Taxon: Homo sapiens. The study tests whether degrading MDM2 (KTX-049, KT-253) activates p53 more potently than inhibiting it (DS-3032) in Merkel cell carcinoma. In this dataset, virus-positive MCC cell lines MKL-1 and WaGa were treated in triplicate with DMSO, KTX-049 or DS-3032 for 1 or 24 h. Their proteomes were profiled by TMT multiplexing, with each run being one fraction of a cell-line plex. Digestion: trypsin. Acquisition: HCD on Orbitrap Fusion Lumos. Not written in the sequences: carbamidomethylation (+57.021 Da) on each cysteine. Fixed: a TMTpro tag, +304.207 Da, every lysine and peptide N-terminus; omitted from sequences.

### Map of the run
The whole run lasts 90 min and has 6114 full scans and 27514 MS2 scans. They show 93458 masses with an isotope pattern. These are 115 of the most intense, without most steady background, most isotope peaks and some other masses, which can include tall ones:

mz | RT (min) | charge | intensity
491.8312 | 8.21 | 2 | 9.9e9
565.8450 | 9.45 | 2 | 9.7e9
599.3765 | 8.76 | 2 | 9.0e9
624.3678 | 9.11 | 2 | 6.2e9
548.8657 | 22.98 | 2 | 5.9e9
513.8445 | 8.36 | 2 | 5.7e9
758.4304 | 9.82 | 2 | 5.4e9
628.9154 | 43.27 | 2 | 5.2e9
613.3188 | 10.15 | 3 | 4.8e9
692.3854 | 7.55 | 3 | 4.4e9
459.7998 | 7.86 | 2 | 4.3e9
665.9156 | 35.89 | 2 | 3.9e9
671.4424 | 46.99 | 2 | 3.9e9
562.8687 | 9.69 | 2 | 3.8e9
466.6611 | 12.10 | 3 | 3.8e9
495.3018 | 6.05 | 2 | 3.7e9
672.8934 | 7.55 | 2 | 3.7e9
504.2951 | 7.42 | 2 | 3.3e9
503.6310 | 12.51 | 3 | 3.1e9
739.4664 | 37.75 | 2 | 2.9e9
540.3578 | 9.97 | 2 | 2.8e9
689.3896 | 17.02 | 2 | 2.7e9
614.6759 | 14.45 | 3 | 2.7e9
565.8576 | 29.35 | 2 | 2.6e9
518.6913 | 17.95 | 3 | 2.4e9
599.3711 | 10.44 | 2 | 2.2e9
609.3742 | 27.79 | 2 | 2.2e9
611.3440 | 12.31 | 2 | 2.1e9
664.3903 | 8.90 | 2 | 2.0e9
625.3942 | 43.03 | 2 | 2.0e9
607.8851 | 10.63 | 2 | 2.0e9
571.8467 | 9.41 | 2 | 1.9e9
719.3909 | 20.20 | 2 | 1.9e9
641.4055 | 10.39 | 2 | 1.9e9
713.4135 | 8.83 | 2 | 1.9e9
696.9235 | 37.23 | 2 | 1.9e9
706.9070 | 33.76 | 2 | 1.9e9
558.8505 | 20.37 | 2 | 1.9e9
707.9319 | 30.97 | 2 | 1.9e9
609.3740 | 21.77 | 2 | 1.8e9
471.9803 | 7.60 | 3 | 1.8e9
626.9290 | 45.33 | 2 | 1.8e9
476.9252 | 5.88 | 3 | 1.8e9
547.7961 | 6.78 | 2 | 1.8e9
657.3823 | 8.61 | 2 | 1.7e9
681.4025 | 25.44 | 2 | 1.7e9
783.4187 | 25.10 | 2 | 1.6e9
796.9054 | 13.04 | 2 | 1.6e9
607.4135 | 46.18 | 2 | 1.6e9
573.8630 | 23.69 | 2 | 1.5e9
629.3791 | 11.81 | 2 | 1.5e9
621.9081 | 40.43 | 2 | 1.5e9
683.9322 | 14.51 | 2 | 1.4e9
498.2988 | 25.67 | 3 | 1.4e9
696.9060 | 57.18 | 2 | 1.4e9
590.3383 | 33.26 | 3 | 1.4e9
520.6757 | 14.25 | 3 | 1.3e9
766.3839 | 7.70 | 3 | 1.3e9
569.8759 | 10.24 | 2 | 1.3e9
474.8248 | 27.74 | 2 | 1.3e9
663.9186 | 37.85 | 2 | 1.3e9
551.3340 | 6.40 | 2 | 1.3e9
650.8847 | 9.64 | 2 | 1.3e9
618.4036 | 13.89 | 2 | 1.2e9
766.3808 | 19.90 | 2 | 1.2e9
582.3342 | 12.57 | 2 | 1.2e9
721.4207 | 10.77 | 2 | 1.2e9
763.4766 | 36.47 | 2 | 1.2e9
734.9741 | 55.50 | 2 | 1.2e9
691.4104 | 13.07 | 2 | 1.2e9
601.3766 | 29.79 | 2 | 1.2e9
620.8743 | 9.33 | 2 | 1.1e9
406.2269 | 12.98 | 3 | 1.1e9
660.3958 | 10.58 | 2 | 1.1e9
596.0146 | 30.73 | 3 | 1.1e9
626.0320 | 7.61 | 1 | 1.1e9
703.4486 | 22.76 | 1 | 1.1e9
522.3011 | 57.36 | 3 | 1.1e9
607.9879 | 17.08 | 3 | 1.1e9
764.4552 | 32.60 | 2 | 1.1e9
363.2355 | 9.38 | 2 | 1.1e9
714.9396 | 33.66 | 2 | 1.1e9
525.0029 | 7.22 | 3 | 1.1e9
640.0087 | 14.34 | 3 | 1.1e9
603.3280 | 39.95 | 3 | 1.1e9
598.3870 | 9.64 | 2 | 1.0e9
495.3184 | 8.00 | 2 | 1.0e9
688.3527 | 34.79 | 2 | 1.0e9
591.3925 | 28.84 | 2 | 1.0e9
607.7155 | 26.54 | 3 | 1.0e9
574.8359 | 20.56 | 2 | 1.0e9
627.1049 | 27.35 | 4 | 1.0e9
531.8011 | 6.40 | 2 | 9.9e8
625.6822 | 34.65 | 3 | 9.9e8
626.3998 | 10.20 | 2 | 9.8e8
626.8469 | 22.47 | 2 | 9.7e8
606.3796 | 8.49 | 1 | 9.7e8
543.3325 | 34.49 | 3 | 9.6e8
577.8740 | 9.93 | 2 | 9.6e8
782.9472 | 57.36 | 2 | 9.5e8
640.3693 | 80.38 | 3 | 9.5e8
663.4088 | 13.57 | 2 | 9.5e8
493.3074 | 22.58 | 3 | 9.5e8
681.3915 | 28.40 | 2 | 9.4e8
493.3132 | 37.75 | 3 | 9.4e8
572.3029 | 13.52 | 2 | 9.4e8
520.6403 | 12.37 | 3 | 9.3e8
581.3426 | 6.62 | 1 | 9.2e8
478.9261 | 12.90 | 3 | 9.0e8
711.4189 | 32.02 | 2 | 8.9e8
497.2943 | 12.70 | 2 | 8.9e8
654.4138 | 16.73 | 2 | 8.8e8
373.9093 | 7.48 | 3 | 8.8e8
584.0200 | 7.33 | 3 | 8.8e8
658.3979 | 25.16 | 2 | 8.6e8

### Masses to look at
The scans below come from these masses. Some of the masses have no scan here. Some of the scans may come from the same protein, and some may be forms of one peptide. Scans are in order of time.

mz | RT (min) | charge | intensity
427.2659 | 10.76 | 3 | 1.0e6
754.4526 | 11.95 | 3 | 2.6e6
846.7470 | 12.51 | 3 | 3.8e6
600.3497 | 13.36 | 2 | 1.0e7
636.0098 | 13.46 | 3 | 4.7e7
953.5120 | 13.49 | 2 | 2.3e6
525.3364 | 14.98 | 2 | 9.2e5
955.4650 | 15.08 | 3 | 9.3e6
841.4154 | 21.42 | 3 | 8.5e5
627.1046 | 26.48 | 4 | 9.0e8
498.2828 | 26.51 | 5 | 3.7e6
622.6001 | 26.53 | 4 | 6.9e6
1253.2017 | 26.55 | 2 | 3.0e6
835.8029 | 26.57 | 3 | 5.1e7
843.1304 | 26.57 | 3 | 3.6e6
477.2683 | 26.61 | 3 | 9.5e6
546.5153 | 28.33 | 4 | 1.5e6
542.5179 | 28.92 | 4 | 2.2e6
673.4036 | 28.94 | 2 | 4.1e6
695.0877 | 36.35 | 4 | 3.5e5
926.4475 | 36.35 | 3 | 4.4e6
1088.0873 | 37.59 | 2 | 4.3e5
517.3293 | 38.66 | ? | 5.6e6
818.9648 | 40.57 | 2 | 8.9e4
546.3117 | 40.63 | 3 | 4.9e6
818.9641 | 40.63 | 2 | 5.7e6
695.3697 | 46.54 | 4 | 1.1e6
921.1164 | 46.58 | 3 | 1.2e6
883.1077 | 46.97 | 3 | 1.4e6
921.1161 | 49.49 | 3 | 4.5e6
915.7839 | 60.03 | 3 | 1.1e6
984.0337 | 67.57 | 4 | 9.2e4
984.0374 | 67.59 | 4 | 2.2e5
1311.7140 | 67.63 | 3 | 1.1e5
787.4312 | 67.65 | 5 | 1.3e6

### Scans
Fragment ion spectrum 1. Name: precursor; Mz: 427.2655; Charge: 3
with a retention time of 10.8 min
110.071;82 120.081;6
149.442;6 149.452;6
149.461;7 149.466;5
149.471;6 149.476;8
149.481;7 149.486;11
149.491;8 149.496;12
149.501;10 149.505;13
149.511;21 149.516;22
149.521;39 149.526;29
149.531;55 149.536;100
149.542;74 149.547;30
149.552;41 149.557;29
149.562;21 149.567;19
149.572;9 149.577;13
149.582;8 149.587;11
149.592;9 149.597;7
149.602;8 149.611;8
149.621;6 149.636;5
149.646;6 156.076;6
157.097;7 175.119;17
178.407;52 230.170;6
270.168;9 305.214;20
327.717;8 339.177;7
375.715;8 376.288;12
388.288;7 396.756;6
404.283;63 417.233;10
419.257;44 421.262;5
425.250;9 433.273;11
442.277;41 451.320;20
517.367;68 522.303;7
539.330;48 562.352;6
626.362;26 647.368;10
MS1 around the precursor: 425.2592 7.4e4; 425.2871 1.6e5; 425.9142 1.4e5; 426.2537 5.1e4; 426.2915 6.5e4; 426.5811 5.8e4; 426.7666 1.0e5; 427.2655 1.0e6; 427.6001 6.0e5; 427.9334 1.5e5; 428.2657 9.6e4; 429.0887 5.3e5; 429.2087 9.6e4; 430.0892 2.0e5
Call: VLHSPPAVR 99%
From: Microtubule cross-linking factor 1 (MTCL1, Q9Y4B5)
Peak labels: 175.119 [y1]; 442.277 [y4]; 539.330 [y5]; 270.168 [y5²⁺]; 626.362 [y6]; 404.283 [b1]; 517.367 [b2]; 327.717 [b3²⁺]; 425.250 [y4-NH3]; 522.303 [y5-NH3]; 376.288 [a1]; 421.262 [prec-H2O³⁺]; 110.071 [imm. H]; 305.214 [whole tag]

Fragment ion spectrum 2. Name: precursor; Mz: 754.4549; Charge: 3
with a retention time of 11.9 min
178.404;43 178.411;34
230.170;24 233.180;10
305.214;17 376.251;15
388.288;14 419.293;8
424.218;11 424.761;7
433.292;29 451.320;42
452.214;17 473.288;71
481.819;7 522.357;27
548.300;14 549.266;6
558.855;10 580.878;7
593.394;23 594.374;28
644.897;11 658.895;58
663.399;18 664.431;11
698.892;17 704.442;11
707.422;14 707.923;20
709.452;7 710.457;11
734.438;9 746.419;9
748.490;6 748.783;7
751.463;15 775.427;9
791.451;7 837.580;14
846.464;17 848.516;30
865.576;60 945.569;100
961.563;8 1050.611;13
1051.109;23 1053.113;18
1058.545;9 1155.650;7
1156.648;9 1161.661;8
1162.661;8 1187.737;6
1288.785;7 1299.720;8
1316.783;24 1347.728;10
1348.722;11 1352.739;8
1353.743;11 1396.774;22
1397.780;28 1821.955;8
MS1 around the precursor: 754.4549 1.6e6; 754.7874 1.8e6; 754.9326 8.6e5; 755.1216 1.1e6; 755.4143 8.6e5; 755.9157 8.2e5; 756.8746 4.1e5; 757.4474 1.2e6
Call: AGKPPGAEPPSAAAK 99%
From: Microtubule cross-linking factor 1 (MTCL1, Q9Y4B5)
Peak labels: 451.320 [y1]; 522.357 [y2]; 593.394 [y3]; 664.431 [y4]; 751.463 [y5]; 848.516 [y6]; 424.761 [y6²⁺]; 945.569 [y7]; 473.288 [y7²⁺]; 1299.720 [y11]; 1396.774 [y12]; 698.892 [y12²⁺]; 376.251 [b1]; 865.576 [b3]; 433.292 [b3²⁺]; 481.819 [b4²⁺]; 558.855 [b6²⁺]; 1187.737 [b7]; 594.374 [b7²⁺]; 1316.783 [b8]; 658.895 [b8²⁺]; 707.422 [b9²⁺]; 734.438 [y5-NH3]; 837.580 [a3]; 1288.785 [a8]; 748.783 [prec-NH3³⁺]; 424.218 [internal PPSAA]; 452.214 [internal PPGAE]; 549.266 [internal PPGAEP]; 305.214 [whole tag]; 707.923 [b9²⁺ 13C]; 1397.780 [y12 13C]

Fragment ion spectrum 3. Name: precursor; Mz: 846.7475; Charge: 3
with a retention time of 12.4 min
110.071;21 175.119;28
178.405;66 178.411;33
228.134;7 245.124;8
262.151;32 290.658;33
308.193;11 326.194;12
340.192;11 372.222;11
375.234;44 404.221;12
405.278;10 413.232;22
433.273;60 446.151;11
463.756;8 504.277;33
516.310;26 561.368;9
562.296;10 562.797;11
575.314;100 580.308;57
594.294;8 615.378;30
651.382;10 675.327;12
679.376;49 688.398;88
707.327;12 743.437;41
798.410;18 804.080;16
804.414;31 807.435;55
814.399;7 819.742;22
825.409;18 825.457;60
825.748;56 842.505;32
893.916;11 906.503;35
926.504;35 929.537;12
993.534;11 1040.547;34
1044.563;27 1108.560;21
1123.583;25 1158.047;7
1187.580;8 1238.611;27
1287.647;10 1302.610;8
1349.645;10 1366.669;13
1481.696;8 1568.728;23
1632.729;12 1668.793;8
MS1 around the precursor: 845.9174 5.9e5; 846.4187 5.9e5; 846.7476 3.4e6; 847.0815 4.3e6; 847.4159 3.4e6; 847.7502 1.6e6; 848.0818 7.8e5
Call: QM(ox)VQVSDQDM(ox)NTHLAEISR 99%
From: Plexin-B2 (PLXNB2, O15031)
Peak labels: 175.119 [y1]; 262.151 [y2]; 375.234 [y3]; 504.277 [y4]; 575.314 [y5]; 688.398 [y6]; 825.457 [y7]; 413.232 [y7²⁺]; 926.504 [y8]; 463.756 [y8²⁺]; 1040.547 [y9]; 1187.580 [y10]; 594.294 [y10²⁺]; 1302.610 [y11]; 1632.729 [y14]; 433.273 [b1]; 580.308 [b2]; 679.376 [b3]; 807.435 [b4]; 906.503 [b5]; 993.534 [b6]; 1108.560 [b7]; 245.124 [y2-NH3]; 1123.583 [y10-CH4SO]; 1238.611 [y11-CH4SO]; 1366.669 [y12-CH4SO]; 707.327 [y12-NH3²⁺]; 1481.696 [y13-CH4SO]; 1568.728 [y14-CH4SO]; 516.310 [b2-CH4SO]; 562.296 [b2-H2O]; 615.378 [b3-CH4SO]; 743.437 [b4-CH4SO]; 842.505 [b5-CH4SO]; 929.537 [b6-CH4SO]; 1044.563 [b7-CH4SO]; 1287.647 [b9-CH4SO]; 405.278 [a1]; 651.382 [a3]; 825.409 [prec-CH4SO³⁺]; 228.134 [internal VQ]; 446.151 [internal SDQD]; 110.071 [imm. H]

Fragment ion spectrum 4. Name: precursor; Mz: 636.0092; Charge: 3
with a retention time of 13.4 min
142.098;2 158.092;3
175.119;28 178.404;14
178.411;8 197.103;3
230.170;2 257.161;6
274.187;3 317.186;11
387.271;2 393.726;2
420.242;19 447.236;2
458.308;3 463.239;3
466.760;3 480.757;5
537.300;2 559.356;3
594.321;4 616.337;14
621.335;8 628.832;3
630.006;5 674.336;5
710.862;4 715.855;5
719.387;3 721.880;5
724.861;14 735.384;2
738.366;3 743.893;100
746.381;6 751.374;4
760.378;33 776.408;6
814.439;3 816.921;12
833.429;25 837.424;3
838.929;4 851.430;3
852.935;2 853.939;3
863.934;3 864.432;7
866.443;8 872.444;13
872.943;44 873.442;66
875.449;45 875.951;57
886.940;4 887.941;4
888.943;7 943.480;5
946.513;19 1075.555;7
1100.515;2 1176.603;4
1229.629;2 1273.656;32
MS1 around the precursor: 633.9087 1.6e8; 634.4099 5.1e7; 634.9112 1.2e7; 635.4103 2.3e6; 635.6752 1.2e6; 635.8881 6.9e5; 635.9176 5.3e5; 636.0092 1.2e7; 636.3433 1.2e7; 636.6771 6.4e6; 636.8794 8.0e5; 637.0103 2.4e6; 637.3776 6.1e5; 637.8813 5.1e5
Call: DGRPTELGGCTAIVR 99%
From: VIP36-like protein (LMAN2L, Q9H0V9)
Peak labels: 175.119 [y1]; 274.187 [y2]; 387.271 [y3]; 458.308 [y4]; 559.356 [y5]; 719.387 [y6]; 776.408 [y7]; 833.429 [y8]; 946.513 [y9]; 1075.555 [y10]; 1176.603 [y11]; 1273.656 [y12]; 743.893 [y14²⁺]; 420.242 [b1]; 317.186 [b3²⁺]; 480.757 [b6²⁺]; 537.300 [b7²⁺]; 594.321 [b9²⁺]; 674.336 [b10²⁺]; 724.861 [b11²⁺]; 760.378 [b12²⁺]; 816.921 [b13²⁺]; 158.092 [y1-NH3]; 257.161 [y2-NH3]; 735.384 [y14-NH3²⁺]; 616.337 [b3-NH3]; 814.439 [b5-NH3]; 943.480 [b6-NH3]; 715.855 [b11-H2O²⁺]; 751.374 [b12-H2O²⁺]; 630.006 [prec-H2O³⁺]

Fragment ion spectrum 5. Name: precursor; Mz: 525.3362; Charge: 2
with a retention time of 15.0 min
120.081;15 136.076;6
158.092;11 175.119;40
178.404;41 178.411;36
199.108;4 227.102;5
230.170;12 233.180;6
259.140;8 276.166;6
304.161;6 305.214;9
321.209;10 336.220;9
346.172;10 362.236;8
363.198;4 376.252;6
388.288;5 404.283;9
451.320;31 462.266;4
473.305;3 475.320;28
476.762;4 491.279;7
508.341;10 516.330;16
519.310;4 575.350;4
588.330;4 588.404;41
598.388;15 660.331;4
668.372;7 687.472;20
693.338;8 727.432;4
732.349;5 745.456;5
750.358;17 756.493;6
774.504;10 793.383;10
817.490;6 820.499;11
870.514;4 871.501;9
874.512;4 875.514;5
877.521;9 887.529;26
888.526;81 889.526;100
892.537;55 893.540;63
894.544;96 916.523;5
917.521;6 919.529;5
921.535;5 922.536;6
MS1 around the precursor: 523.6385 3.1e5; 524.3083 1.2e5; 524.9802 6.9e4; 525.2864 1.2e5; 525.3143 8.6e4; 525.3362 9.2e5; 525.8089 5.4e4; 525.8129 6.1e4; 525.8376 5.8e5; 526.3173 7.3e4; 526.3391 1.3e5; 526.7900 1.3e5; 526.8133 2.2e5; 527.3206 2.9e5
Call: GIIVSTR 99%
From: Plexin-B2 (PLXNB2, O15031) (or a close relative)
Peak labels: 175.119 [y1]; 276.166 [y2]; 363.198 [y3]; 462.266 [y4]; 575.350 [y5]; 362.236 [b1]; 475.320 [b2]; 588.404 [b3]; 687.472 [b4]; 774.504 [b5]; 158.092 [y1-NH3]; 259.140 [y2-NH3]; 346.172 [y3-NH3]; 756.493 [b5-H2O]; 516.330 [prec-H2O²⁺]; 305.214 [whole tag]

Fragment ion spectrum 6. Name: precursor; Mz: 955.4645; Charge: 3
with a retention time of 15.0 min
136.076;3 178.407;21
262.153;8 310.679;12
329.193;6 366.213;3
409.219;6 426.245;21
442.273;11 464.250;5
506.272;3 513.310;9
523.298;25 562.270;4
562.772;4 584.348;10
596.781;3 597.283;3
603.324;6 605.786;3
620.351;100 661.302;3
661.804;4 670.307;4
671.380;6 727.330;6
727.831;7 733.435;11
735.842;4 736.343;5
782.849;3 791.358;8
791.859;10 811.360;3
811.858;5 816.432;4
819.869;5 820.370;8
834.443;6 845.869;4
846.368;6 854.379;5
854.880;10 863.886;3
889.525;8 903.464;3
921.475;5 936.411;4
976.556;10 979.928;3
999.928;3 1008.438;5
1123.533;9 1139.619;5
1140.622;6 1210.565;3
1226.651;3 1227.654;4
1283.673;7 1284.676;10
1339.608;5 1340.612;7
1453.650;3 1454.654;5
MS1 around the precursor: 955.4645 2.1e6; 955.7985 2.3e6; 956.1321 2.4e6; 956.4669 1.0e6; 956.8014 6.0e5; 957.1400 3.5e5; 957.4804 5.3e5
Call: HAASYSSDSENQGSYSGVIPPPPGR 99%
From: RalBP1-associated Eps domain-containing protein 1 (REPS1, Q96D71)
Peak labels: 329.193 [y3]; 426.245 [y4]; 523.298 [y5]; 262.153 [y5²⁺]; 620.351 [y6]; 310.679 [y6²⁺]; 733.435 [y7]; 889.525 [y9]; 976.556 [y10]; 1139.619 [y11]; 1226.651 [y12]; 1283.673 [y13]; 442.273 [b1]; 513.310 [b2]; 584.348 [b3]; 671.380 [b4]; 834.443 [b5]; 921.475 [b6]; 1123.533 [b8]; 562.270 [b8²⁺]; 1210.565 [b9]; 605.786 [b9²⁺]; 1339.608 [b10]; 670.307 [b10²⁺]; 1453.650 [b11]; 727.330 [b11²⁺]; 791.358 [b12²⁺]; 819.869 [b13²⁺]; 409.219 [y4-NH3]; 506.272 [y5-NH3]; 603.324 [y6-NH3]; 816.432 [b5-H2O]; 903.464 [b6-H2O]; 596.781 [b9-H2O²⁺]; 661.302 [b10-H2O²⁺]; 782.849 [b12-NH3²⁺]; 811.360 [b13-NH3²⁺]; 854.379 [b14-H2O²⁺]; 936.411 [b15-NH3²⁺]; 979.928 [b16-NH3²⁺]; 1008.438 [b17-NH3²⁺]; 136.076 [imm. Y]; 562.772 [b8²⁺ 13C]; 597.283 [b9-H2O²⁺ 13C]; 661.804 [b10-H2O²⁺ 13C]; 727.831 [b11²⁺ 13C]; 791.859 [b12²⁺ 13C]; 811.858 [b13-NH3²⁺ 13C]; 820.370 [b13²⁺ 13C]; 854.880 [b14-H2O²⁺ 13C]; 1140.622 [y11 13C]; 1227.654 [y12 13C]; 1284.676 [y13 13C]; 1340.612 [b10 13C]; 1454.654 [b11 13C]

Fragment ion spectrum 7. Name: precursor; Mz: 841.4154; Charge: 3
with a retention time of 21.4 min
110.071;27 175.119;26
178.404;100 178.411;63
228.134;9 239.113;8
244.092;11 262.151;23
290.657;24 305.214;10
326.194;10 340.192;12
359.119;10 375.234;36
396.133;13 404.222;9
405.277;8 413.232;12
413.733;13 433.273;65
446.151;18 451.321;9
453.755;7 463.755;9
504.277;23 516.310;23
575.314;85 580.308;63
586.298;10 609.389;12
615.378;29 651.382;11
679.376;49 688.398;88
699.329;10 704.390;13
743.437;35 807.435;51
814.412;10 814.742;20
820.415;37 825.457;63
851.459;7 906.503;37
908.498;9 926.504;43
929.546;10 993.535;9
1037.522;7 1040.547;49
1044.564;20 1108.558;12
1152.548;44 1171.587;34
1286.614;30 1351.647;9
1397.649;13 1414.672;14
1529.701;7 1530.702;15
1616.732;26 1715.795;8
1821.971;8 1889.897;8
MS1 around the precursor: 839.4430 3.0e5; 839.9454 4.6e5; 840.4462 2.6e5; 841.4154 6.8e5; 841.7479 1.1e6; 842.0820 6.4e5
Compared with scan 3, the neutral mass is about 16.00 Da lighter. The peaks in common include that scan's y4, y5, y6, y7, y7²⁺, y8, y8²⁺ and y9. Shifted by that mass, divided by the ion's charge: scan 3's y10 to 1171.587, y10²⁺ to 586.298, y11 to 1286.614, y14 to 1616.732.
Call: QM(ox)VQVSDQDMNTHLAEISR 99%
From: Plexin-B2 (PLXNB2, O15031)
Peak labels: 175.119 [y1]; 262.151 [y2]; 375.234 [y3]; 504.277 [y4]; 575.314 [y5]; 688.398 [y6]; 825.457 [y7]; 413.232 [y7²⁺]; 926.504 [y8]; 463.755 [y8²⁺]; 1040.547 [y9]; 1171.587 [y10]; 586.298 [y10²⁺]; 1286.614 [y11]; 1414.672 [y12]; 1529.701 [y13]; 1616.732 [y14]; 1715.795 [y15]; 433.273 [b1]; 580.308 [b2]; 679.376 [b3]; 807.435 [b4]; 906.503 [b5]; 993.535 [b6]; 1108.558 [b7]; 1351.647 [b9]; 908.498 [y8-H2O]; 1397.649 [y12-NH3]; 699.329 [y12-NH3²⁺]; 516.310 [b2-CH4SO]; 615.378 [b3-CH4SO]; 743.437 [b4-CH4SO]; 1044.564 [b7-CH4SO]; 405.277 [a1]; 651.382 [a3]; 228.134 [internal VQ]; 239.113 [internal TH]; 244.092 [internal DQ]; 359.119 [internal DQD]; 446.151 [internal SDQD]; 110.071 [imm. H]; 305.214 [whole tag]; 413.733 [y7²⁺ 13C]

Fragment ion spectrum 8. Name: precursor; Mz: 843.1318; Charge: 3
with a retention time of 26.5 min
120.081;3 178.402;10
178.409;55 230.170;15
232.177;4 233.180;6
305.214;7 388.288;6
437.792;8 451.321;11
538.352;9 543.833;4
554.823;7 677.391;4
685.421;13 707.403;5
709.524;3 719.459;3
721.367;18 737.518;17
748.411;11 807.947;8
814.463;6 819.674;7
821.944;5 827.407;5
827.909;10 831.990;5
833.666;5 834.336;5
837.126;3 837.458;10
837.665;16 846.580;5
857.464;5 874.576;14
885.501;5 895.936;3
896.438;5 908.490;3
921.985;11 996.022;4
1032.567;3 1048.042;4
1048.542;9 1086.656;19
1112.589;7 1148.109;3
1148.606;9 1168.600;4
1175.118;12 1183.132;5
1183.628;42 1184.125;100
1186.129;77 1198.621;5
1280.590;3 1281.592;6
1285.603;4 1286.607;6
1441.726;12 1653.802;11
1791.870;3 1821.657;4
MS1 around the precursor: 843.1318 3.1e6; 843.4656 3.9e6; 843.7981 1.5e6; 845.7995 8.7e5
Call: none found

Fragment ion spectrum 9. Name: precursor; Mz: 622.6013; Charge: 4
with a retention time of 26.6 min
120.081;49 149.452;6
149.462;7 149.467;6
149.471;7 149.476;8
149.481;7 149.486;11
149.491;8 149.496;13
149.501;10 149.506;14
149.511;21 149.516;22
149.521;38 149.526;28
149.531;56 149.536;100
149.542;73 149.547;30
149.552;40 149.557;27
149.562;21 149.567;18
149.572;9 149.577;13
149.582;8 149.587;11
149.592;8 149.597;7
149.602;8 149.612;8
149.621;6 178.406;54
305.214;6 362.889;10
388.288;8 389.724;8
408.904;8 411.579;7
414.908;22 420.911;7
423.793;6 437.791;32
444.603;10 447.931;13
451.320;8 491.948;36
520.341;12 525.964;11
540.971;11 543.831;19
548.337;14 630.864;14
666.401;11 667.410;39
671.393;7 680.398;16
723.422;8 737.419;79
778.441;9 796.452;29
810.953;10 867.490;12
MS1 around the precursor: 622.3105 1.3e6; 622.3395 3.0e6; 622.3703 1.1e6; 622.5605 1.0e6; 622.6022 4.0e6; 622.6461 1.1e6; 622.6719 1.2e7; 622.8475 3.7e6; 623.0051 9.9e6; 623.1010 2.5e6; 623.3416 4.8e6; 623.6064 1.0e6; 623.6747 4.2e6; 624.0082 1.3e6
Call: KHPDSSVNFAEFS(-h2o)K 90%
From: High mobility group protein B2 (HMGB2, P26583)
Peak labels: 451.320 [y1]; 520.341 [y2]; 667.410 [y3]; 796.452 [y4]; 867.490 [y5]; 437.791 [b2²⁺]; 543.831 [b4²⁺]; 362.889 [b4³⁺]; 630.864 [b6²⁺]; 420.911 [b6³⁺]; 680.398 [b7²⁺]; 737.419 [b8²⁺]; 491.948 [b8³⁺]; 810.953 [b9²⁺]; 540.971 [b9³⁺]; 778.441 [y4-H2O]; 389.724 [y4-H2O²⁺]; 671.393 [b7-H2O²⁺]; 120.081 [imm. F]; 305.214 [whole tag]

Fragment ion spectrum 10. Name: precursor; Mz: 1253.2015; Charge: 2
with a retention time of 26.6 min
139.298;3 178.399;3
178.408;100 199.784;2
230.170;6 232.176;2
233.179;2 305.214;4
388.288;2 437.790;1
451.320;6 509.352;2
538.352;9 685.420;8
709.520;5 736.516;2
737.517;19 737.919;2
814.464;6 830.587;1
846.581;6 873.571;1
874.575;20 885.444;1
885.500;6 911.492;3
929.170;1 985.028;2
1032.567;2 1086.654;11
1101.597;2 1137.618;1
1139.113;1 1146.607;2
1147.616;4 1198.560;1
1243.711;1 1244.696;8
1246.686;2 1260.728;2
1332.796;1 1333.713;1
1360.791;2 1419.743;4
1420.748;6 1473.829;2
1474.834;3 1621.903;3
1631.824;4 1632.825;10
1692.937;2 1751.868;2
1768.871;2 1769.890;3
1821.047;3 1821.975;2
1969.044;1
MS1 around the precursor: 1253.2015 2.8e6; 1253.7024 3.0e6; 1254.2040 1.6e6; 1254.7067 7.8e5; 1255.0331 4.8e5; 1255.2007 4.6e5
Compared with scan 9, this peptide measures about 18.01 Da heavier. The peaks in common include scan 9's y1. Shifted by that mass: scan 9's y2 to 538.352, y3 to 685.420, y4 to 814.464, y5 to 885.500.
Call: KHPDSSVNFAEFSK 99%
From: High mobility group protein B2 (HMGB2, P26583)
Peak labels: 451.320 [y1]; 538.352 [y2]; 685.420 [y3]; 814.464 [y4]; 885.500 [y5]; 1032.567 [y6]; 1146.607 [y7]; 1419.743 [y10]; 1631.824 [y12]; 1768.871 [y13]; 737.517 [b1]; 874.575 [b2]; 1086.654 [b4]; 1260.728 [b6]; 1473.829 [b8]; 1751.868 [y13-NH3]; 709.520 [a1]; 846.581 [a2]; 1244.696 [prec-NH3²⁺]; 305.214 [whole tag]; 1420.748 [y10 13C]; 1474.834 [b8 13C]

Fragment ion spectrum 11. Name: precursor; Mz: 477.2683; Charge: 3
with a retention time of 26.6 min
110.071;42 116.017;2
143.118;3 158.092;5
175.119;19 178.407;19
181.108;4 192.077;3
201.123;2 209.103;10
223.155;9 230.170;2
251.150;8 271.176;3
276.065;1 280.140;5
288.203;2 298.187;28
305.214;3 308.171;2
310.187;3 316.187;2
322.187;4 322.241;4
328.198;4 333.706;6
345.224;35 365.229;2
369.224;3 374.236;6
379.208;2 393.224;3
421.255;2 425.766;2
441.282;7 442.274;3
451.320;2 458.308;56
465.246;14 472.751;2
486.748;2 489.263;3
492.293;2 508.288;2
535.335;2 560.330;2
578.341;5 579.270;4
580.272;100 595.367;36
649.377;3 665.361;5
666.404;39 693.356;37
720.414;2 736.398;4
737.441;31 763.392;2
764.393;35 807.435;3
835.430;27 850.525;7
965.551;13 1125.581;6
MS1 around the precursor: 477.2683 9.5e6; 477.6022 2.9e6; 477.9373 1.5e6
Call: CDLAAHLGLR 99%
From: Microtubule cross-linking factor 1 (MTCL1, Q9Y4B5)
Peak labels: 175.119 [y1]; 288.203 [y2]; 345.224 [y3]; 458.308 [y4]; 595.367 [y5]; 298.187 [y5²⁺]; 666.404 [y6]; 333.706 [y6²⁺]; 737.441 [y7]; 369.224 [y7²⁺]; 850.525 [y8]; 425.766 [y8²⁺]; 965.551 [y9]; 465.246 [b1]; 580.272 [b2]; 693.356 [b3]; 764.393 [b4]; 835.430 [b5]; 486.748 [b6²⁺]; 158.092 [y1-NH3]; 271.176 [y2-NH3]; 328.198 [y3-NH3]; 441.282 [y4-NH3]; 578.341 [y5-NH3]; 649.377 [y6-NH3]; 720.414 [y7-NH3]; 665.361 [a3]; 736.398 [a4]; 807.435 [a5]; 181.108 [internal AH-CO]; 209.103 [internal AH]; 223.155 [internal HL-CO]; 251.150 [internal HL]; 280.140 [internal AAH]; 308.171 [internal HLG]; 322.187 [internal AHL]; 379.208 [internal AHLG]; 393.224 [internal LAAH]; 421.255 [internal HLGL]; 110.071 [imm. H]; 305.214 [whole tag]

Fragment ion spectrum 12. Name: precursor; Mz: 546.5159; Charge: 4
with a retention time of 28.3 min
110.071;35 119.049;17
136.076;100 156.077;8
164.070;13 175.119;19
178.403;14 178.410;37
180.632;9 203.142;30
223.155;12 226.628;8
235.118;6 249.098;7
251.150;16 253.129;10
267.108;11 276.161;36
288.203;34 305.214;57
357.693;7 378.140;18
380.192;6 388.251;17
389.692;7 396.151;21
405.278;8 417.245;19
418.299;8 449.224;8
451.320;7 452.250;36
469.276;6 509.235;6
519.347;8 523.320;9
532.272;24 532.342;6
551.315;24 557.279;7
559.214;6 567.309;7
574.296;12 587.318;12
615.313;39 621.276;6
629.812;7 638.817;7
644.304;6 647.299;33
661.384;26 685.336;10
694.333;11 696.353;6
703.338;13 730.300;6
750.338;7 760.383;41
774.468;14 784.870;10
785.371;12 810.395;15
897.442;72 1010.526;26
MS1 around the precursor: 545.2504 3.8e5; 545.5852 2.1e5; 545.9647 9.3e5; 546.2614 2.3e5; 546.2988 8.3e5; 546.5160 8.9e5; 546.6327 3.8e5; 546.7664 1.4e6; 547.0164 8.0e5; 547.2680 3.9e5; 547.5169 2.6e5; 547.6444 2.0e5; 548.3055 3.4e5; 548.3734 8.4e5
Call: M(diox)FYEEHLHLDDEIR 90%
From: Acireductone dioxygenase (ADI1, Q9BV57)
Peak labels: 175.119 [y1]; 288.203 [y2]; 417.245 [y3]; 532.272 [y4]; 647.299 [y5]; 760.383 [y6]; 897.442 [y7]; 449.224 [y7²⁺]; 1010.526 [y8]; 574.296 [y9²⁺]; 638.817 [y10²⁺]; 703.338 [y11²⁺]; 784.870 [y12²⁺]; 615.313 [b2]; 629.812 [y10-H2O²⁺]; 694.333 [y11-H2O²⁺]; 587.318 [a2]; 223.155 [internal HL-CO]; 249.098 [internal EH-H2O]; 251.150 [internal HL]; 267.108 [internal EH]; 378.140 [internal EEH-H2O]; 380.192 [internal EHL]; 396.151 [internal EEH]; 509.235 [internal EEHL]; 559.214 [internal YEEH]; 110.071 [imm. H]; 136.076 [imm. Y]; 305.214 [whole tag]; 785.371 [y12²⁺ 13C]

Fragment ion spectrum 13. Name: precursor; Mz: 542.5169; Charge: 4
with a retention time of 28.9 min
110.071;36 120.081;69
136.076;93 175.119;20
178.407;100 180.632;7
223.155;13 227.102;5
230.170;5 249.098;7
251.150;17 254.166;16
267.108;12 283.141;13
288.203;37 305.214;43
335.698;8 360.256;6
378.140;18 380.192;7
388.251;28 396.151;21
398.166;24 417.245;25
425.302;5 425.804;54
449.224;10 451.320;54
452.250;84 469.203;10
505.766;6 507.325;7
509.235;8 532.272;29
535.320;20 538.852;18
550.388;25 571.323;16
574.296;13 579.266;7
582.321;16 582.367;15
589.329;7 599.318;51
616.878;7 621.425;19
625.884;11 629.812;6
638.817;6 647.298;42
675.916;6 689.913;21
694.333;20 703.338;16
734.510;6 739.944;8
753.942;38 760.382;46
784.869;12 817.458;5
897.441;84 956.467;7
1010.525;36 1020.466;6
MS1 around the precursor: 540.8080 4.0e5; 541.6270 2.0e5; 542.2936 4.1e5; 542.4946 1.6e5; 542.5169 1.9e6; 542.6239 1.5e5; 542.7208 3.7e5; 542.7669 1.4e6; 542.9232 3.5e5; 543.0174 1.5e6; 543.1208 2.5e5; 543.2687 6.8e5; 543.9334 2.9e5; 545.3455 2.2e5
Compared with scan 12, this peptide measures about 16.00 Da lighter. The peaks in common include that scan's y6, y7, y7²⁺, y8, y9²⁺, y10²⁺, y11²⁺ and y12²⁺. Shifted by that mass: scan 12's b2 to 599.318.
Call: M(ox)FYEEHLHLDDEIR 99%
From: Acireductone dioxygenase (ADI1, Q9BV57)
Peak labels: 175.119 [y1]; 288.203 [y2]; 417.245 [y3]; 532.272 [y4]; 647.298 [y5]; 760.382 [y6]; 897.441 [y7]; 449.224 [y7²⁺]; 1010.525 [y8]; 505.766 [y8²⁺]; 574.296 [y9²⁺]; 638.817 [y10²⁺]; 703.338 [y11²⁺]; 784.869 [y12²⁺]; 452.250 [b1]; 599.318 [b2]; 1020.466 [b5]; 579.266 [b6²⁺]; 629.812 [y10-H2O²⁺]; 694.333 [y11-H2O²⁺]; 535.320 [b2-CH4SO]; 956.467 [b5-CH4SO]; 571.323 [a2]; 223.155 [internal HL-CO]; 249.098 [internal EH-H2O]; 251.150 [internal HL]; 267.108 [internal EH]; 378.140 [internal EEH-H2O]; 380.192 [internal EHL]; 396.151 [internal EEH]; 509.235 [internal EEHL]; 110.071 [imm. H]; 120.081 [imm. F]; 136.076 [imm. Y]; 305.214 [whole tag]

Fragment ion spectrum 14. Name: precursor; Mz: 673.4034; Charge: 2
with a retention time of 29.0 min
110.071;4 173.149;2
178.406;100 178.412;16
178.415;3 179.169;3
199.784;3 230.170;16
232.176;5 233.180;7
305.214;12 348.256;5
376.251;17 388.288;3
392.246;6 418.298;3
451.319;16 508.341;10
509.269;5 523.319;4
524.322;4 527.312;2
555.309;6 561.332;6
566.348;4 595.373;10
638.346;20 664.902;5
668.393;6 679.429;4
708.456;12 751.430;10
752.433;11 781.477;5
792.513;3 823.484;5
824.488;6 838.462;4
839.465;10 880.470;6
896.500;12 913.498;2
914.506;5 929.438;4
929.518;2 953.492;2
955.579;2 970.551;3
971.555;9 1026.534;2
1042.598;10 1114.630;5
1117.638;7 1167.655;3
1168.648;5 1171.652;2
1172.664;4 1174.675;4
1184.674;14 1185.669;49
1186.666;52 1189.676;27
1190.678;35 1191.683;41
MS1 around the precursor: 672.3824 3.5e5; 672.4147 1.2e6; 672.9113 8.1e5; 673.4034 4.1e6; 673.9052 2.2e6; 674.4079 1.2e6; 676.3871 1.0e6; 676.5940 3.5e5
Call: AFDLSGK 99%
From: TBC1 domain family member 25 (TBC1D25, Q3MII6)
Peak labels: 451.319 [y1]; 508.341 [y2]; 595.373 [y3]; 708.456 [y4]; 823.484 [y5]; 970.551 [y6]; 376.251 [b1]; 523.319 [b2]; 638.346 [b3]; 751.430 [b4]; 838.462 [b5]; 348.256 [a1]; 305.214 [whole tag]

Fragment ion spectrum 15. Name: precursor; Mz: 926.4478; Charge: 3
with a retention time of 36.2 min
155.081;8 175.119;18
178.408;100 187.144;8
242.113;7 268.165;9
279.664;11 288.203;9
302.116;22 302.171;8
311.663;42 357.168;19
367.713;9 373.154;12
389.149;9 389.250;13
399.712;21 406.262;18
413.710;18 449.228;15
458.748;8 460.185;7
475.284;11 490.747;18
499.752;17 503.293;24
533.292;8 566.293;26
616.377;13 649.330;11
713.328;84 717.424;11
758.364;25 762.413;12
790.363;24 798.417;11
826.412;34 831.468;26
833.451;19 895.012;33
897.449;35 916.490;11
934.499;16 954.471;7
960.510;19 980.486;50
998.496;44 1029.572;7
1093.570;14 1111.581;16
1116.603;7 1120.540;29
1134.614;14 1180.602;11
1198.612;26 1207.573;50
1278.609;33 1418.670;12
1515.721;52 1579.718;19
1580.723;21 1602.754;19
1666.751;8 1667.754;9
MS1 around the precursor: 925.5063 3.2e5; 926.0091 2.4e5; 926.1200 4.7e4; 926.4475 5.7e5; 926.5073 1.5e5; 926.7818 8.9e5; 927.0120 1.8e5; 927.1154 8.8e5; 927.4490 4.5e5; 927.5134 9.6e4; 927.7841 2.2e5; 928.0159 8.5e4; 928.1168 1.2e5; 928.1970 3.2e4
Call: TCM(ox)IATISPGM(ox)ASCENTLNTLR 99%
From: Kinesin-like protein KIF2A (KIF2A, O00139)
Peak labels: 175.119 [y1]; 288.203 [y2]; 389.250 [y3]; 503.293 [y4]; 616.377 [y5]; 717.424 [y6]; 831.468 [y7]; 960.510 [y8]; 1120.540 [y9]; 1207.573 [y10]; 1278.609 [y11]; 1579.718 [y14]; 790.363 [y14²⁺]; 1666.751 [y15]; 406.262 [b1]; 566.293 [b2]; 713.328 [b3]; 826.412 [b4]; 897.449 [b5]; 998.496 [b6]; 1111.581 [b7]; 1198.612 [b8]; 1418.670 [y13-CH4SO]; 1515.721 [y14-CH4SO]; 758.364 [y14-CH4SO²⁺]; 1602.754 [y15-CH4SO]; 649.330 [b3-CH4SO]; 762.413 [b4-CH4SO]; 833.451 [b5-CH4SO]; 934.499 [b6-CH4SO]; 980.486 [b6-H2O]; 1093.570 [b7-H2O]; 1134.614 [b8-CH4SO]; 1180.602 [b8-H2O]; 798.417 [a4]; 155.081 [internal PG]; 242.113 [internal SPG]; 302.116 [internal PGM(ox)]; 302.171 [internal TIS]; 373.154 [internal PGM(ox)A]; 389.149 [internal SPGM(ox)]; 460.185 [internal PGM(ox)AS]; 1580.723 [y14 13C]; 1667.754 [y15 13C]

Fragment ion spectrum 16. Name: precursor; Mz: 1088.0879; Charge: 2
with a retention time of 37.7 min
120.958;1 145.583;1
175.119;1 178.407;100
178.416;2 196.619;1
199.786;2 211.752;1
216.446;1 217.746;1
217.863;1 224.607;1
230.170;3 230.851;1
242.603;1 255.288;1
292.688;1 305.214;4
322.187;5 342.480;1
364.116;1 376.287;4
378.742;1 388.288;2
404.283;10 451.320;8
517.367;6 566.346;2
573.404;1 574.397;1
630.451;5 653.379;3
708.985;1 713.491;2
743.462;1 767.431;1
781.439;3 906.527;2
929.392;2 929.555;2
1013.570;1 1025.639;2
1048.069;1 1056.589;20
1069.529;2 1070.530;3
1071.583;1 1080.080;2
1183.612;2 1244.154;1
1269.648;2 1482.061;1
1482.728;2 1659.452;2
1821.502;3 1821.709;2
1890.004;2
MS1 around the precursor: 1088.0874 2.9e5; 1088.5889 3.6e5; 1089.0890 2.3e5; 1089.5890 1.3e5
Call: VILM(ox)ESLCQQSDK 99%
From: Cytospin-A (SPECC1L, Q69YQ0)
Peak labels: 451.320 [y1]; 566.346 [y2]; 653.379 [y3]; 781.439 [y4]; 1069.529 [y6]; 1269.648 [y8]; 404.283 [b1]; 517.367 [b2]; 630.451 [b3]; 906.527 [b5]; 713.491 [b4-CH4SO]; 376.287 [a1]; 305.214 [whole tag]

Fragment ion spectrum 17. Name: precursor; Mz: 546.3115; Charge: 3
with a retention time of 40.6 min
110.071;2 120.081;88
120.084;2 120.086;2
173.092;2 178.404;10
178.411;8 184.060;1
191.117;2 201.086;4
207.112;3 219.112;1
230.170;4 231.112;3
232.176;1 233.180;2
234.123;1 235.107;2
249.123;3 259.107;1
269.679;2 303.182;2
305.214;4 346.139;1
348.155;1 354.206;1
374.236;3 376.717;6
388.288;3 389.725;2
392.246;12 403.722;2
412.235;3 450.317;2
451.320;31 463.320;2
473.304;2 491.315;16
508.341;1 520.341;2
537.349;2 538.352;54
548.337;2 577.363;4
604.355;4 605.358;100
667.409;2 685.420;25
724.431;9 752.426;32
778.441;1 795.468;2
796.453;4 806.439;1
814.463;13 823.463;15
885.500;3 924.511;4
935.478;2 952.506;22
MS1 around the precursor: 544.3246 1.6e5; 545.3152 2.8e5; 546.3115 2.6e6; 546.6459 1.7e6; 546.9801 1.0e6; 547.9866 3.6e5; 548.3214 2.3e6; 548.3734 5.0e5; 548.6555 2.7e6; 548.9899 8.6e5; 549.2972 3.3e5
Compared with scan 10, this peptide measures about 868.48 Da lighter. The peaks in common include that scan's y1, y2, y3, y4 and y5. Shifted by that mass: that scan's b6 to 392.246 (b1 here), b8 to 605.358 (b3 here).
Call: SVNFAEFSK 99%
From: High mobility group protein B2 (HMGB2, P26583)
Peak labels: 451.320 [y1]; 538.352 [y2]; 269.679 [y2²⁺]; 685.420 [y3]; 814.463 [y4]; 885.500 [y5]; 392.246 [b1]; 491.315 [b2]; 605.358 [b3]; 752.426 [b4]; 823.463 [b5]; 952.506 [b6]; 520.341 [y2-H2O]; 667.409 [y3-H2O]; 796.453 [y4-H2O]; 473.304 [b2-H2O]; 806.439 [b5-NH3]; 935.478 [b6-NH3]; 463.320 [a2]; 577.363 [a3]; 724.431 [a4]; 795.468 [a5]; 924.511 [a6]; 173.092 [internal AE-CO]; 191.117 [internal FA-CO]; 201.086 [internal AE]; 207.112 [internal FS-CO]; 219.112 [internal FA]; 235.107 [internal FS]; 348.155 [internal FAE]; 120.081 [imm. F]; 305.214 [whole tag]

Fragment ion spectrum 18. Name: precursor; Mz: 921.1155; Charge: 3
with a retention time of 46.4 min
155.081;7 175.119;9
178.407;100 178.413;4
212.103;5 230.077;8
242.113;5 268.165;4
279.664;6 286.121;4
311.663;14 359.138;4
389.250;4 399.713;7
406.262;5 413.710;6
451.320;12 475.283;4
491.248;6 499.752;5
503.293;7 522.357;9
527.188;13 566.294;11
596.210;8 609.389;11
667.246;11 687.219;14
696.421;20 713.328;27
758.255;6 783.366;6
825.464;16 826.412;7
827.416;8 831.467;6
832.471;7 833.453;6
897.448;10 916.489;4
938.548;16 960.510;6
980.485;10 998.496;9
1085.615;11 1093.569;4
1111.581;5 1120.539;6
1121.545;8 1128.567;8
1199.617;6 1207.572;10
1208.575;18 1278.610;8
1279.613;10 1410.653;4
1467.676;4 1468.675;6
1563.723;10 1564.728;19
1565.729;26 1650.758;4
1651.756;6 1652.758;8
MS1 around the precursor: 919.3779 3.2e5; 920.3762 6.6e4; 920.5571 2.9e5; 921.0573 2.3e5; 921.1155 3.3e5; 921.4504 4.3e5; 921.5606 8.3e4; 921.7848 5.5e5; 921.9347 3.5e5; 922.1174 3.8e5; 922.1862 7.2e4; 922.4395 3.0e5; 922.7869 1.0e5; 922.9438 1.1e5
Relative to scan 15, this peptide measures about 16.00 Da lighter. Recurring here: scan 15's y1, y3, y4, y7, y8, y9, y10 and y11. Moved by the same mass: that scan's y14 to 1563.723, y15 to 1650.758.
Call: TCM(ox)IATISPGMASCENTLNTLR 99%
From: Kinesin-like protein KIF2A (KIF2A, O00139)
Peak labels: 175.119 [y1]; 389.250 [y3]; 503.293 [y4]; 831.467 [y7]; 960.510 [y8]; 1120.539 [y9]; 1207.572 [y10]; 1278.610 [y11]; 1563.723 [y14]; 1650.758 [y15]; 406.262 [b1]; 566.294 [b2]; 713.328 [b3]; 826.412 [b4]; 897.448 [b5]; 998.496 [b6]; 1111.581 [b7]; 833.453 [b5-CH4SO]; 980.485 [b6-H2O]; 1093.569 [b7-H2O]; 242.113 [internal SPG]; 286.121 [internal PGM]; 1121.545 [y9 13C]; 1279.613 [y11 13C]; 1651.756 [y15 13C]; 1652.758 [y15 13C2]

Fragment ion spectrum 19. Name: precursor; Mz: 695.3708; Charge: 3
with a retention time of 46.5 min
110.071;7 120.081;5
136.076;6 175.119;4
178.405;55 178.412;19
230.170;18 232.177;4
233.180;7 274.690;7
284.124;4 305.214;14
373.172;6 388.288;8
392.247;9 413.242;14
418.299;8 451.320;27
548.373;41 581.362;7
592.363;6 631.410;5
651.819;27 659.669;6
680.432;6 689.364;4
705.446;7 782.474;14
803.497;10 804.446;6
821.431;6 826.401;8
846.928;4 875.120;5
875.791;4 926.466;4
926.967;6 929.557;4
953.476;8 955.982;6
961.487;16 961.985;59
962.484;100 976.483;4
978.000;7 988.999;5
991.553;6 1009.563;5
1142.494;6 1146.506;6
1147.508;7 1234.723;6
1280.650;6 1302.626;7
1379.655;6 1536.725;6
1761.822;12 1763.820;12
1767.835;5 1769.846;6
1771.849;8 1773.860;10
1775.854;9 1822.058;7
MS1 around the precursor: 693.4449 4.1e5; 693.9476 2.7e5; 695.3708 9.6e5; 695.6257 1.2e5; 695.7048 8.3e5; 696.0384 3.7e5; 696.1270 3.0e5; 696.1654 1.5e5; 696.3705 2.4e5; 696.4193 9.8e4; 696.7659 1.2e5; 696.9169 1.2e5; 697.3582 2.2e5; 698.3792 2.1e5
Call: not identified

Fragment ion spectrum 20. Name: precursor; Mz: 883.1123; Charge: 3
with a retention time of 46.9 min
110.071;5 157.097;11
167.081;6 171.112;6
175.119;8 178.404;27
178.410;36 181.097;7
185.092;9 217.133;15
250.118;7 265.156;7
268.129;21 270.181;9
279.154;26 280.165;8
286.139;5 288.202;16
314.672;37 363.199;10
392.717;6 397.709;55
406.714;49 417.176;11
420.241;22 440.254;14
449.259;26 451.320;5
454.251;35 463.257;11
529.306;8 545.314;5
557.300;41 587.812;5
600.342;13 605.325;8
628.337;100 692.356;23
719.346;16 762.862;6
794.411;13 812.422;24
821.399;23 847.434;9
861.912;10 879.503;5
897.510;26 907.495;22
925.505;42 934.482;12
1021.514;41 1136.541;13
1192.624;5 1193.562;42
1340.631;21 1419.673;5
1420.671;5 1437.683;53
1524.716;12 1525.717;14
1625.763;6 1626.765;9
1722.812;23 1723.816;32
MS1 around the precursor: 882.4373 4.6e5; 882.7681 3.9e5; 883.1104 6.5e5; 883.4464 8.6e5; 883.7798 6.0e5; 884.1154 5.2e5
Call: DHAPSIPTSPFGDSLESSTELR 99%
From: Microtubule cross-linking factor 1 (MTCL1, Q9Y4B5)
Peak labels: 175.119 [y1]; 288.202 [y2]; 605.325 [y5]; 692.356 [y6]; 821.399 [y7]; 934.482 [y8]; 1021.514 [y9]; 1136.541 [y10]; 1193.562 [y11]; 1340.631 [y12]; 1437.683 [y13]; 719.346 [y13²⁺]; 1524.716 [y14]; 762.862 [y14²⁺]; 1625.763 [y15]; 1722.812 [y16]; 861.912 [y16²⁺]; 420.241 [b1]; 557.300 [b2]; 279.154 [b2²⁺]; 628.337 [b3]; 314.672 [b3²⁺]; 363.199 [b4²⁺]; 812.422 [b5]; 406.714 [b5²⁺]; 925.505 [b6]; 463.257 [b6²⁺]; 1419.673 [y13-H2O]; 794.411 [b5-H2O]; 397.709 [b5-H2O²⁺]; 907.495 [b6-H2O]; 454.251 [b6-H2O²⁺]; 1192.624 [b9-H2O]; 529.306 [a2]; 600.342 [a3]; 897.510 [a6]; 157.097 [internal PS-CO]; 167.081 [internal PS-H2O]; 185.092 [internal PS]; 268.129 [internal PTS-H2O]; 286.139 [internal PTS]; 417.176 [internal PFGD]; 110.071 [imm. H]; 1420.671 [y13-H2O 13C]; 1525.717 [y14 13C]; 1626.765 [y15 13C]; 1723.816 [y16 13C]

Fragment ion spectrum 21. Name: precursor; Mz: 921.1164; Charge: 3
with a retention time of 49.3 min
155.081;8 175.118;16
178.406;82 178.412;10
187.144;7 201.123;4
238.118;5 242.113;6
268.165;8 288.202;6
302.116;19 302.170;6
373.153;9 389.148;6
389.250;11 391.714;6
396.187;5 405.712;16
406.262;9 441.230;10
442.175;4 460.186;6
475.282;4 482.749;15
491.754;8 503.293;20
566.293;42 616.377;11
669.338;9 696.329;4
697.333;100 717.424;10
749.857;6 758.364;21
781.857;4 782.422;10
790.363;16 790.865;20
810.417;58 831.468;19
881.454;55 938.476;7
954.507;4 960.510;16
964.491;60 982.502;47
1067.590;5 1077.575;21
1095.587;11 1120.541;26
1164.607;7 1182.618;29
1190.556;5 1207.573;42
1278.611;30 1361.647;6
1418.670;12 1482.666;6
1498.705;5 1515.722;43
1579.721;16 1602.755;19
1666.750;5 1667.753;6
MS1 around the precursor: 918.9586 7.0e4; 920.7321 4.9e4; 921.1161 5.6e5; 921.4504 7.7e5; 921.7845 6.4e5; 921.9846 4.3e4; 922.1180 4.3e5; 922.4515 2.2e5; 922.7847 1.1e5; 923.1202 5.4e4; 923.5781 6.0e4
Same precursor as scan 18, but 3 min later. A modification may sit on another residue here, which would move the fragments between the two sites. Recurring here: scan 18's y1, y3, y4, y7, y8, y9, y10 and y11.
Call: TCMIATISPGM(ox)ASCENTLNTLR 99%
From: Kinesin-like protein KIF2A (KIF2A, O00139)
Peak labels: 175.118 [y1]; 288.202 [y2]; 389.250 [y3]; 503.293 [y4]; 616.377 [y5]; 717.424 [y6]; 831.468 [y7]; 960.510 [y8]; 1120.541 [y9]; 1207.573 [y10]; 1278.611 [y11]; 1482.666 [y13]; 1579.721 [y14]; 790.363 [y14²⁺]; 1666.750 [y15]; 406.262 [b1]; 566.293 [b2]; 697.333 [b3]; 810.417 [b4]; 881.454 [b5]; 982.502 [b6]; 1095.587 [b7]; 1182.618 [b8]; 1190.556 [y10-NH3]; 1361.647 [y12-CH4SO]; 1418.670 [y13-CH4SO]; 1515.722 [y14-CH4SO]; 758.364 [y14-CH4SO²⁺]; 781.857 [y14-NH3²⁺]; 1602.755 [y15-CH4SO]; 964.491 [b6-H2O]; 1077.575 [b7-H2O]; 1164.607 [b8-H2O]; 669.338 [a3]; 782.422 [a4]; 954.507 [a6]; 1067.590 [a7]; 155.081 [internal PG]; 201.123 [internal IS]; 242.113 [internal SPG]; 302.116 [internal PGM(ox)]; 302.170 [internal TIS]; 373.153 [internal PGM(ox)A]; 389.148 [internal SPGM(ox)]; 460.186 [internal PGM(ox)AS]; 790.865 [y14²⁺ 13C]; 1667.753 [y15 13C]

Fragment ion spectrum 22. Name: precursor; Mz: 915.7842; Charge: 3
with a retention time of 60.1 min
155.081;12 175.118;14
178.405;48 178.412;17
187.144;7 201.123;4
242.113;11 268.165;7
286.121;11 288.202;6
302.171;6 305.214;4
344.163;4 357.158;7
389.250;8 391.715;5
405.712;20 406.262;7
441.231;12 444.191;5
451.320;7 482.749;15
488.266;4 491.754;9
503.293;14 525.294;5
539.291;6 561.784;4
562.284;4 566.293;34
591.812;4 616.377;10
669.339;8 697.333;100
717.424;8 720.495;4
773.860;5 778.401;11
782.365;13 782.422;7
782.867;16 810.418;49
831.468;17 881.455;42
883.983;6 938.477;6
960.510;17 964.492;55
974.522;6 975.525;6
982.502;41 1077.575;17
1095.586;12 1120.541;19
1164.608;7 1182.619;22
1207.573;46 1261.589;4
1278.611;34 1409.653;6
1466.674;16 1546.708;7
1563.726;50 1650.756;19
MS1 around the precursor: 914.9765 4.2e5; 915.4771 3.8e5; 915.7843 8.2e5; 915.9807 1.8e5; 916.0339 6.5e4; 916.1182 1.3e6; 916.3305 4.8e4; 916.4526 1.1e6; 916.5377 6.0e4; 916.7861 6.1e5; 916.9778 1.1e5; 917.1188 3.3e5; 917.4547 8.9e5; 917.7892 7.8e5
Compared with scan 18, this peptide measures about 15.99 Da lighter. The peaks in common include scan 18's y4, y7, y8, y9, y10, y11, y14 and y15. Moved by the same mass: scan 18's b3 to 697.333, b4 to 810.418, b5 to 881.455, b6 to 982.502, b7 to 1095.586.
Call: TCMIATISPGMASCENTLNTLR 99%
From: Kinesin-like protein KIF2A (KIF2A, O00139)
Peak labels: 175.118 [y1]; 288.202 [y2]; 389.250 [y3]; 503.293 [y4]; 616.377 [y5]; 717.424 [y6]; 831.468 [y7]; 960.510 [y8]; 1120.541 [y9]; 1207.573 [y10]; 1278.611 [y11]; 1409.653 [y12]; 1466.674 [y13]; 1563.726 [y14]; 782.365 [y14²⁺]; 1650.756 [y15]; 406.262 [b1]; 566.293 [b2]; 697.333 [b3]; 810.418 [b4]; 881.455 [b5]; 982.502 [b6]; 1095.586 [b7]; 1182.619 [b8]; 1261.589 [y11-NH3]; 1546.708 [y14-NH3]; 773.860 [y14-NH3²⁺]; 964.492 [b6-H2O]; 1077.575 [b7-H2O]; 1164.608 [b8-H2O]; 669.339 [a3]; 782.422 [a4]; 155.081 [internal PG]; 201.123 [internal IS]; 242.113 [internal SPG]; 286.121 [internal PGM]; 302.171 [internal TIS]; 357.158 [internal PGMA]; 444.191 [internal PGMAS]; 305.214 [whole tag]; 782.867 [y14²⁺ 13C]

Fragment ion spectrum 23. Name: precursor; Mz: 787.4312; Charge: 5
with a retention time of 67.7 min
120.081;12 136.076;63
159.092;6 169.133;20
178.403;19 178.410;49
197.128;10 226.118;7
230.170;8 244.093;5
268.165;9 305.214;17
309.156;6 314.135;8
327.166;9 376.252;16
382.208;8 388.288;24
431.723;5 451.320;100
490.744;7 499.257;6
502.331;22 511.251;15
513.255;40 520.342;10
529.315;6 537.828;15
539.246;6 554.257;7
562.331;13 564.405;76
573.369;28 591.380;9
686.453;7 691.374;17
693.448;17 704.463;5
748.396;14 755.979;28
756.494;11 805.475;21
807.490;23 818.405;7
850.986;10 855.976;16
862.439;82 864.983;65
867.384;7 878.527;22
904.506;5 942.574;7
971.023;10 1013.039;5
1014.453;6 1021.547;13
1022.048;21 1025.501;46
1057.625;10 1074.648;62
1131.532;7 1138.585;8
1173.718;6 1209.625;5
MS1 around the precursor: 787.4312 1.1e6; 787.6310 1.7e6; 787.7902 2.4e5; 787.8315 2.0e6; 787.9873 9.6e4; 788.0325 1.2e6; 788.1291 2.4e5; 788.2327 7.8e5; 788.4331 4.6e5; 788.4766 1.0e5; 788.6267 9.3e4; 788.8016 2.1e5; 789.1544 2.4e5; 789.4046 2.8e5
Call: AWEGNYLASKPDTPQTSGTFVPVANELK 99%
From: Unconventional myosin-Id (MYO1D, O94832)
Peak labels: 451.320 [y1]; 564.405 [y2]; 693.448 [y3]; 807.490 [y4]; 878.527 [y5]; 1074.648 [y7]; 537.828 [y7²⁺]; 1173.718 [y8]; 376.252 [b1]; 562.331 [b2]; 691.374 [b3]; 748.396 [b4]; 862.439 [b5]; 1025.501 [b6]; 1138.585 [b7]; 1209.625 [b8]; 864.983 [b10²⁺]; 971.023 [b12²⁺]; 1021.547 [b13²⁺]; 1057.625 [y7-NH3]; 529.315 [y7-NH3²⁺]; 855.976 [b10-H2O²⁺]; 904.506 [b11-H2O²⁺]; 1013.039 [b13-NH3²⁺]; 169.133 [internal VP-CO]; 197.128 [internal VP]; 226.118 [internal PQ]; 244.093 [internal NE]; 268.165 [internal PVA]; 309.156 [internal TPQ-H2O]; 314.135 [internal PDT]; 327.166 [internal TPQ]; 382.208 [internal PVAN]; 502.331 [internal SK-H2O]; 511.251 [internal PVANE]; 520.342 [internal SK]; 539.246 [internal PDTPQ]; 573.369 [internal ASK-H2O]; 591.380 [internal ASK]; 704.463 [internal LASK]; 120.081 [imm. F]; 136.076 [imm. Y]; 159.092 [imm. W]; 305.214 [whole tag]; 1022.048 [b13²⁺ 13C]

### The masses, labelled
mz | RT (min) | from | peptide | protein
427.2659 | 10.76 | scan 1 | VLHSPPAVR | MTCL1
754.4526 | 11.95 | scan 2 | AGKPPGAEPPSAAAK | MTCL1
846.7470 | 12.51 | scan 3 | QM(ox)VQVSDQDM(ox)NTHLAEISR | PLXNB2
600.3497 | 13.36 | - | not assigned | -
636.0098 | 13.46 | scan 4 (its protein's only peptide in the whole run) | DGRPTELGGCTAIVR | LMAN2L (rests on one peptide)
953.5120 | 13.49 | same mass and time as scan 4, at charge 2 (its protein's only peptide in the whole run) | DGRPTELGGCTAIVR | LMAN2L (rests on one peptide)
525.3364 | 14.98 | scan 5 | GIIVSTR | PLXNB2 (or a close relative)
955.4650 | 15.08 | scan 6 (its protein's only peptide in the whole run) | HAASYSSDSENQGSYSGVIPPPPGR | REPS1 (rests on one peptide)
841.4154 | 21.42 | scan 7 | QM(ox)VQVSDQDMNTHLAEISR | PLXNB2
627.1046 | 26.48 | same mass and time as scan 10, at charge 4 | KHPDSSVNFAEFSK | HMGB2
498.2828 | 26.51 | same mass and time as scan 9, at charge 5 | KHPDSSVNFAEFS(-h2o)K | HMGB2
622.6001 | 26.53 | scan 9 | KHPDSSVNFAEFS(-h2o)K | HMGB2
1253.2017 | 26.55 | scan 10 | KHPDSSVNFAEFSK | HMGB2
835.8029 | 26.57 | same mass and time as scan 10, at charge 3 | KHPDSSVNFAEFSK | HMGB2
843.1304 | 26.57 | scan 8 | not assigned | -
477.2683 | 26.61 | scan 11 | CDLAAHLGLR | MTCL1
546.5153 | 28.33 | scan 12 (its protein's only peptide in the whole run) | M(diox)FYEEHLHLDDEIR | ADI1 (rests on one peptide)
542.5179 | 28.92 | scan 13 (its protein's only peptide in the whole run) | M(ox)FYEEHLHLDDEIR | ADI1 (rests on one peptide)
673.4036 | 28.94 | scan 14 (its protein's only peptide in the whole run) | AFDLSGK | TBC1D25 (rests on one peptide)
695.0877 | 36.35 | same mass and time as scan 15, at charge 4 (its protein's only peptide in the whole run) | TCM(ox)IATISPGM(ox)ASCENTLNTLR | KIF2A (rests on one peptide)
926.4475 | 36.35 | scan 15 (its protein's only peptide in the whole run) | TCM(ox)IATISPGM(ox)ASCENTLNTLR | KIF2A (rests on one peptide)
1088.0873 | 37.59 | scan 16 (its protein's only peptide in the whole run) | VILM(ox)ESLCQQSDK | SPECC1L (rests on one peptide)
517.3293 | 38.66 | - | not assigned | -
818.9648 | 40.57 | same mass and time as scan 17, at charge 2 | SVNFAEFSK | HMGB2
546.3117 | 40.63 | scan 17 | SVNFAEFSK | HMGB2
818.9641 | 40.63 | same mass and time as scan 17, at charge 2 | SVNFAEFSK | HMGB2
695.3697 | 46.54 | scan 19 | not assigned | -
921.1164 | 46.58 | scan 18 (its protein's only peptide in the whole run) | TCM(ox)IATISPGMASCENTLNTLR | KIF2A (rests on one peptide)
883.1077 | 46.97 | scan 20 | DHAPSIPTSPFGDSLESSTELR | MTCL1
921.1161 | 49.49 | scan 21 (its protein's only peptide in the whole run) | TCMIATISPGM(ox)ASCENTLNTLR | KIF2A (rests on one peptide)
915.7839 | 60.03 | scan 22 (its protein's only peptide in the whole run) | TCMIATISPGMASCENTLNTLR | KIF2A (rests on one peptide)
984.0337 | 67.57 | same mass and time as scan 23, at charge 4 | AWEGNYLASKPDTPQTSGTFVPVANELK | MYO1D
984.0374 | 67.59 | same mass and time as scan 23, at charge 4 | AWEGNYLASKPDTPQTSGTFVPVANELK | MYO1D
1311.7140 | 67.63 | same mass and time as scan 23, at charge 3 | AWEGNYLASKPDTPQTSGTFVPVANELK | MYO1D
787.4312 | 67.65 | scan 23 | AWEGNYLASKPDTPQTSGTFVPVANELK | MYO1D

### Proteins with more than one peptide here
- Scans 1, 2, 11 and 20: 4 peptides of Microtubule cross-linking factor 1 (MTCL1, Q9Y4B5). These scans cover residues 144-158, 614-635, 729-738 and 1511-1519 of its 1905 residues.
- Scans 3, 5 and 7: 2 peptides of Plexin-B2 (PLXNB2, O15031). These scans cover residues 180-186 and 1761-1779 of its 1838 residues. 1 of the peptides could also come from a close relative.
- Scans 9, 10 and 17: 2 peptides of High mobility group protein B2 (HMGB2, P26583). These scans cover residues 30-43 of its 209 residues.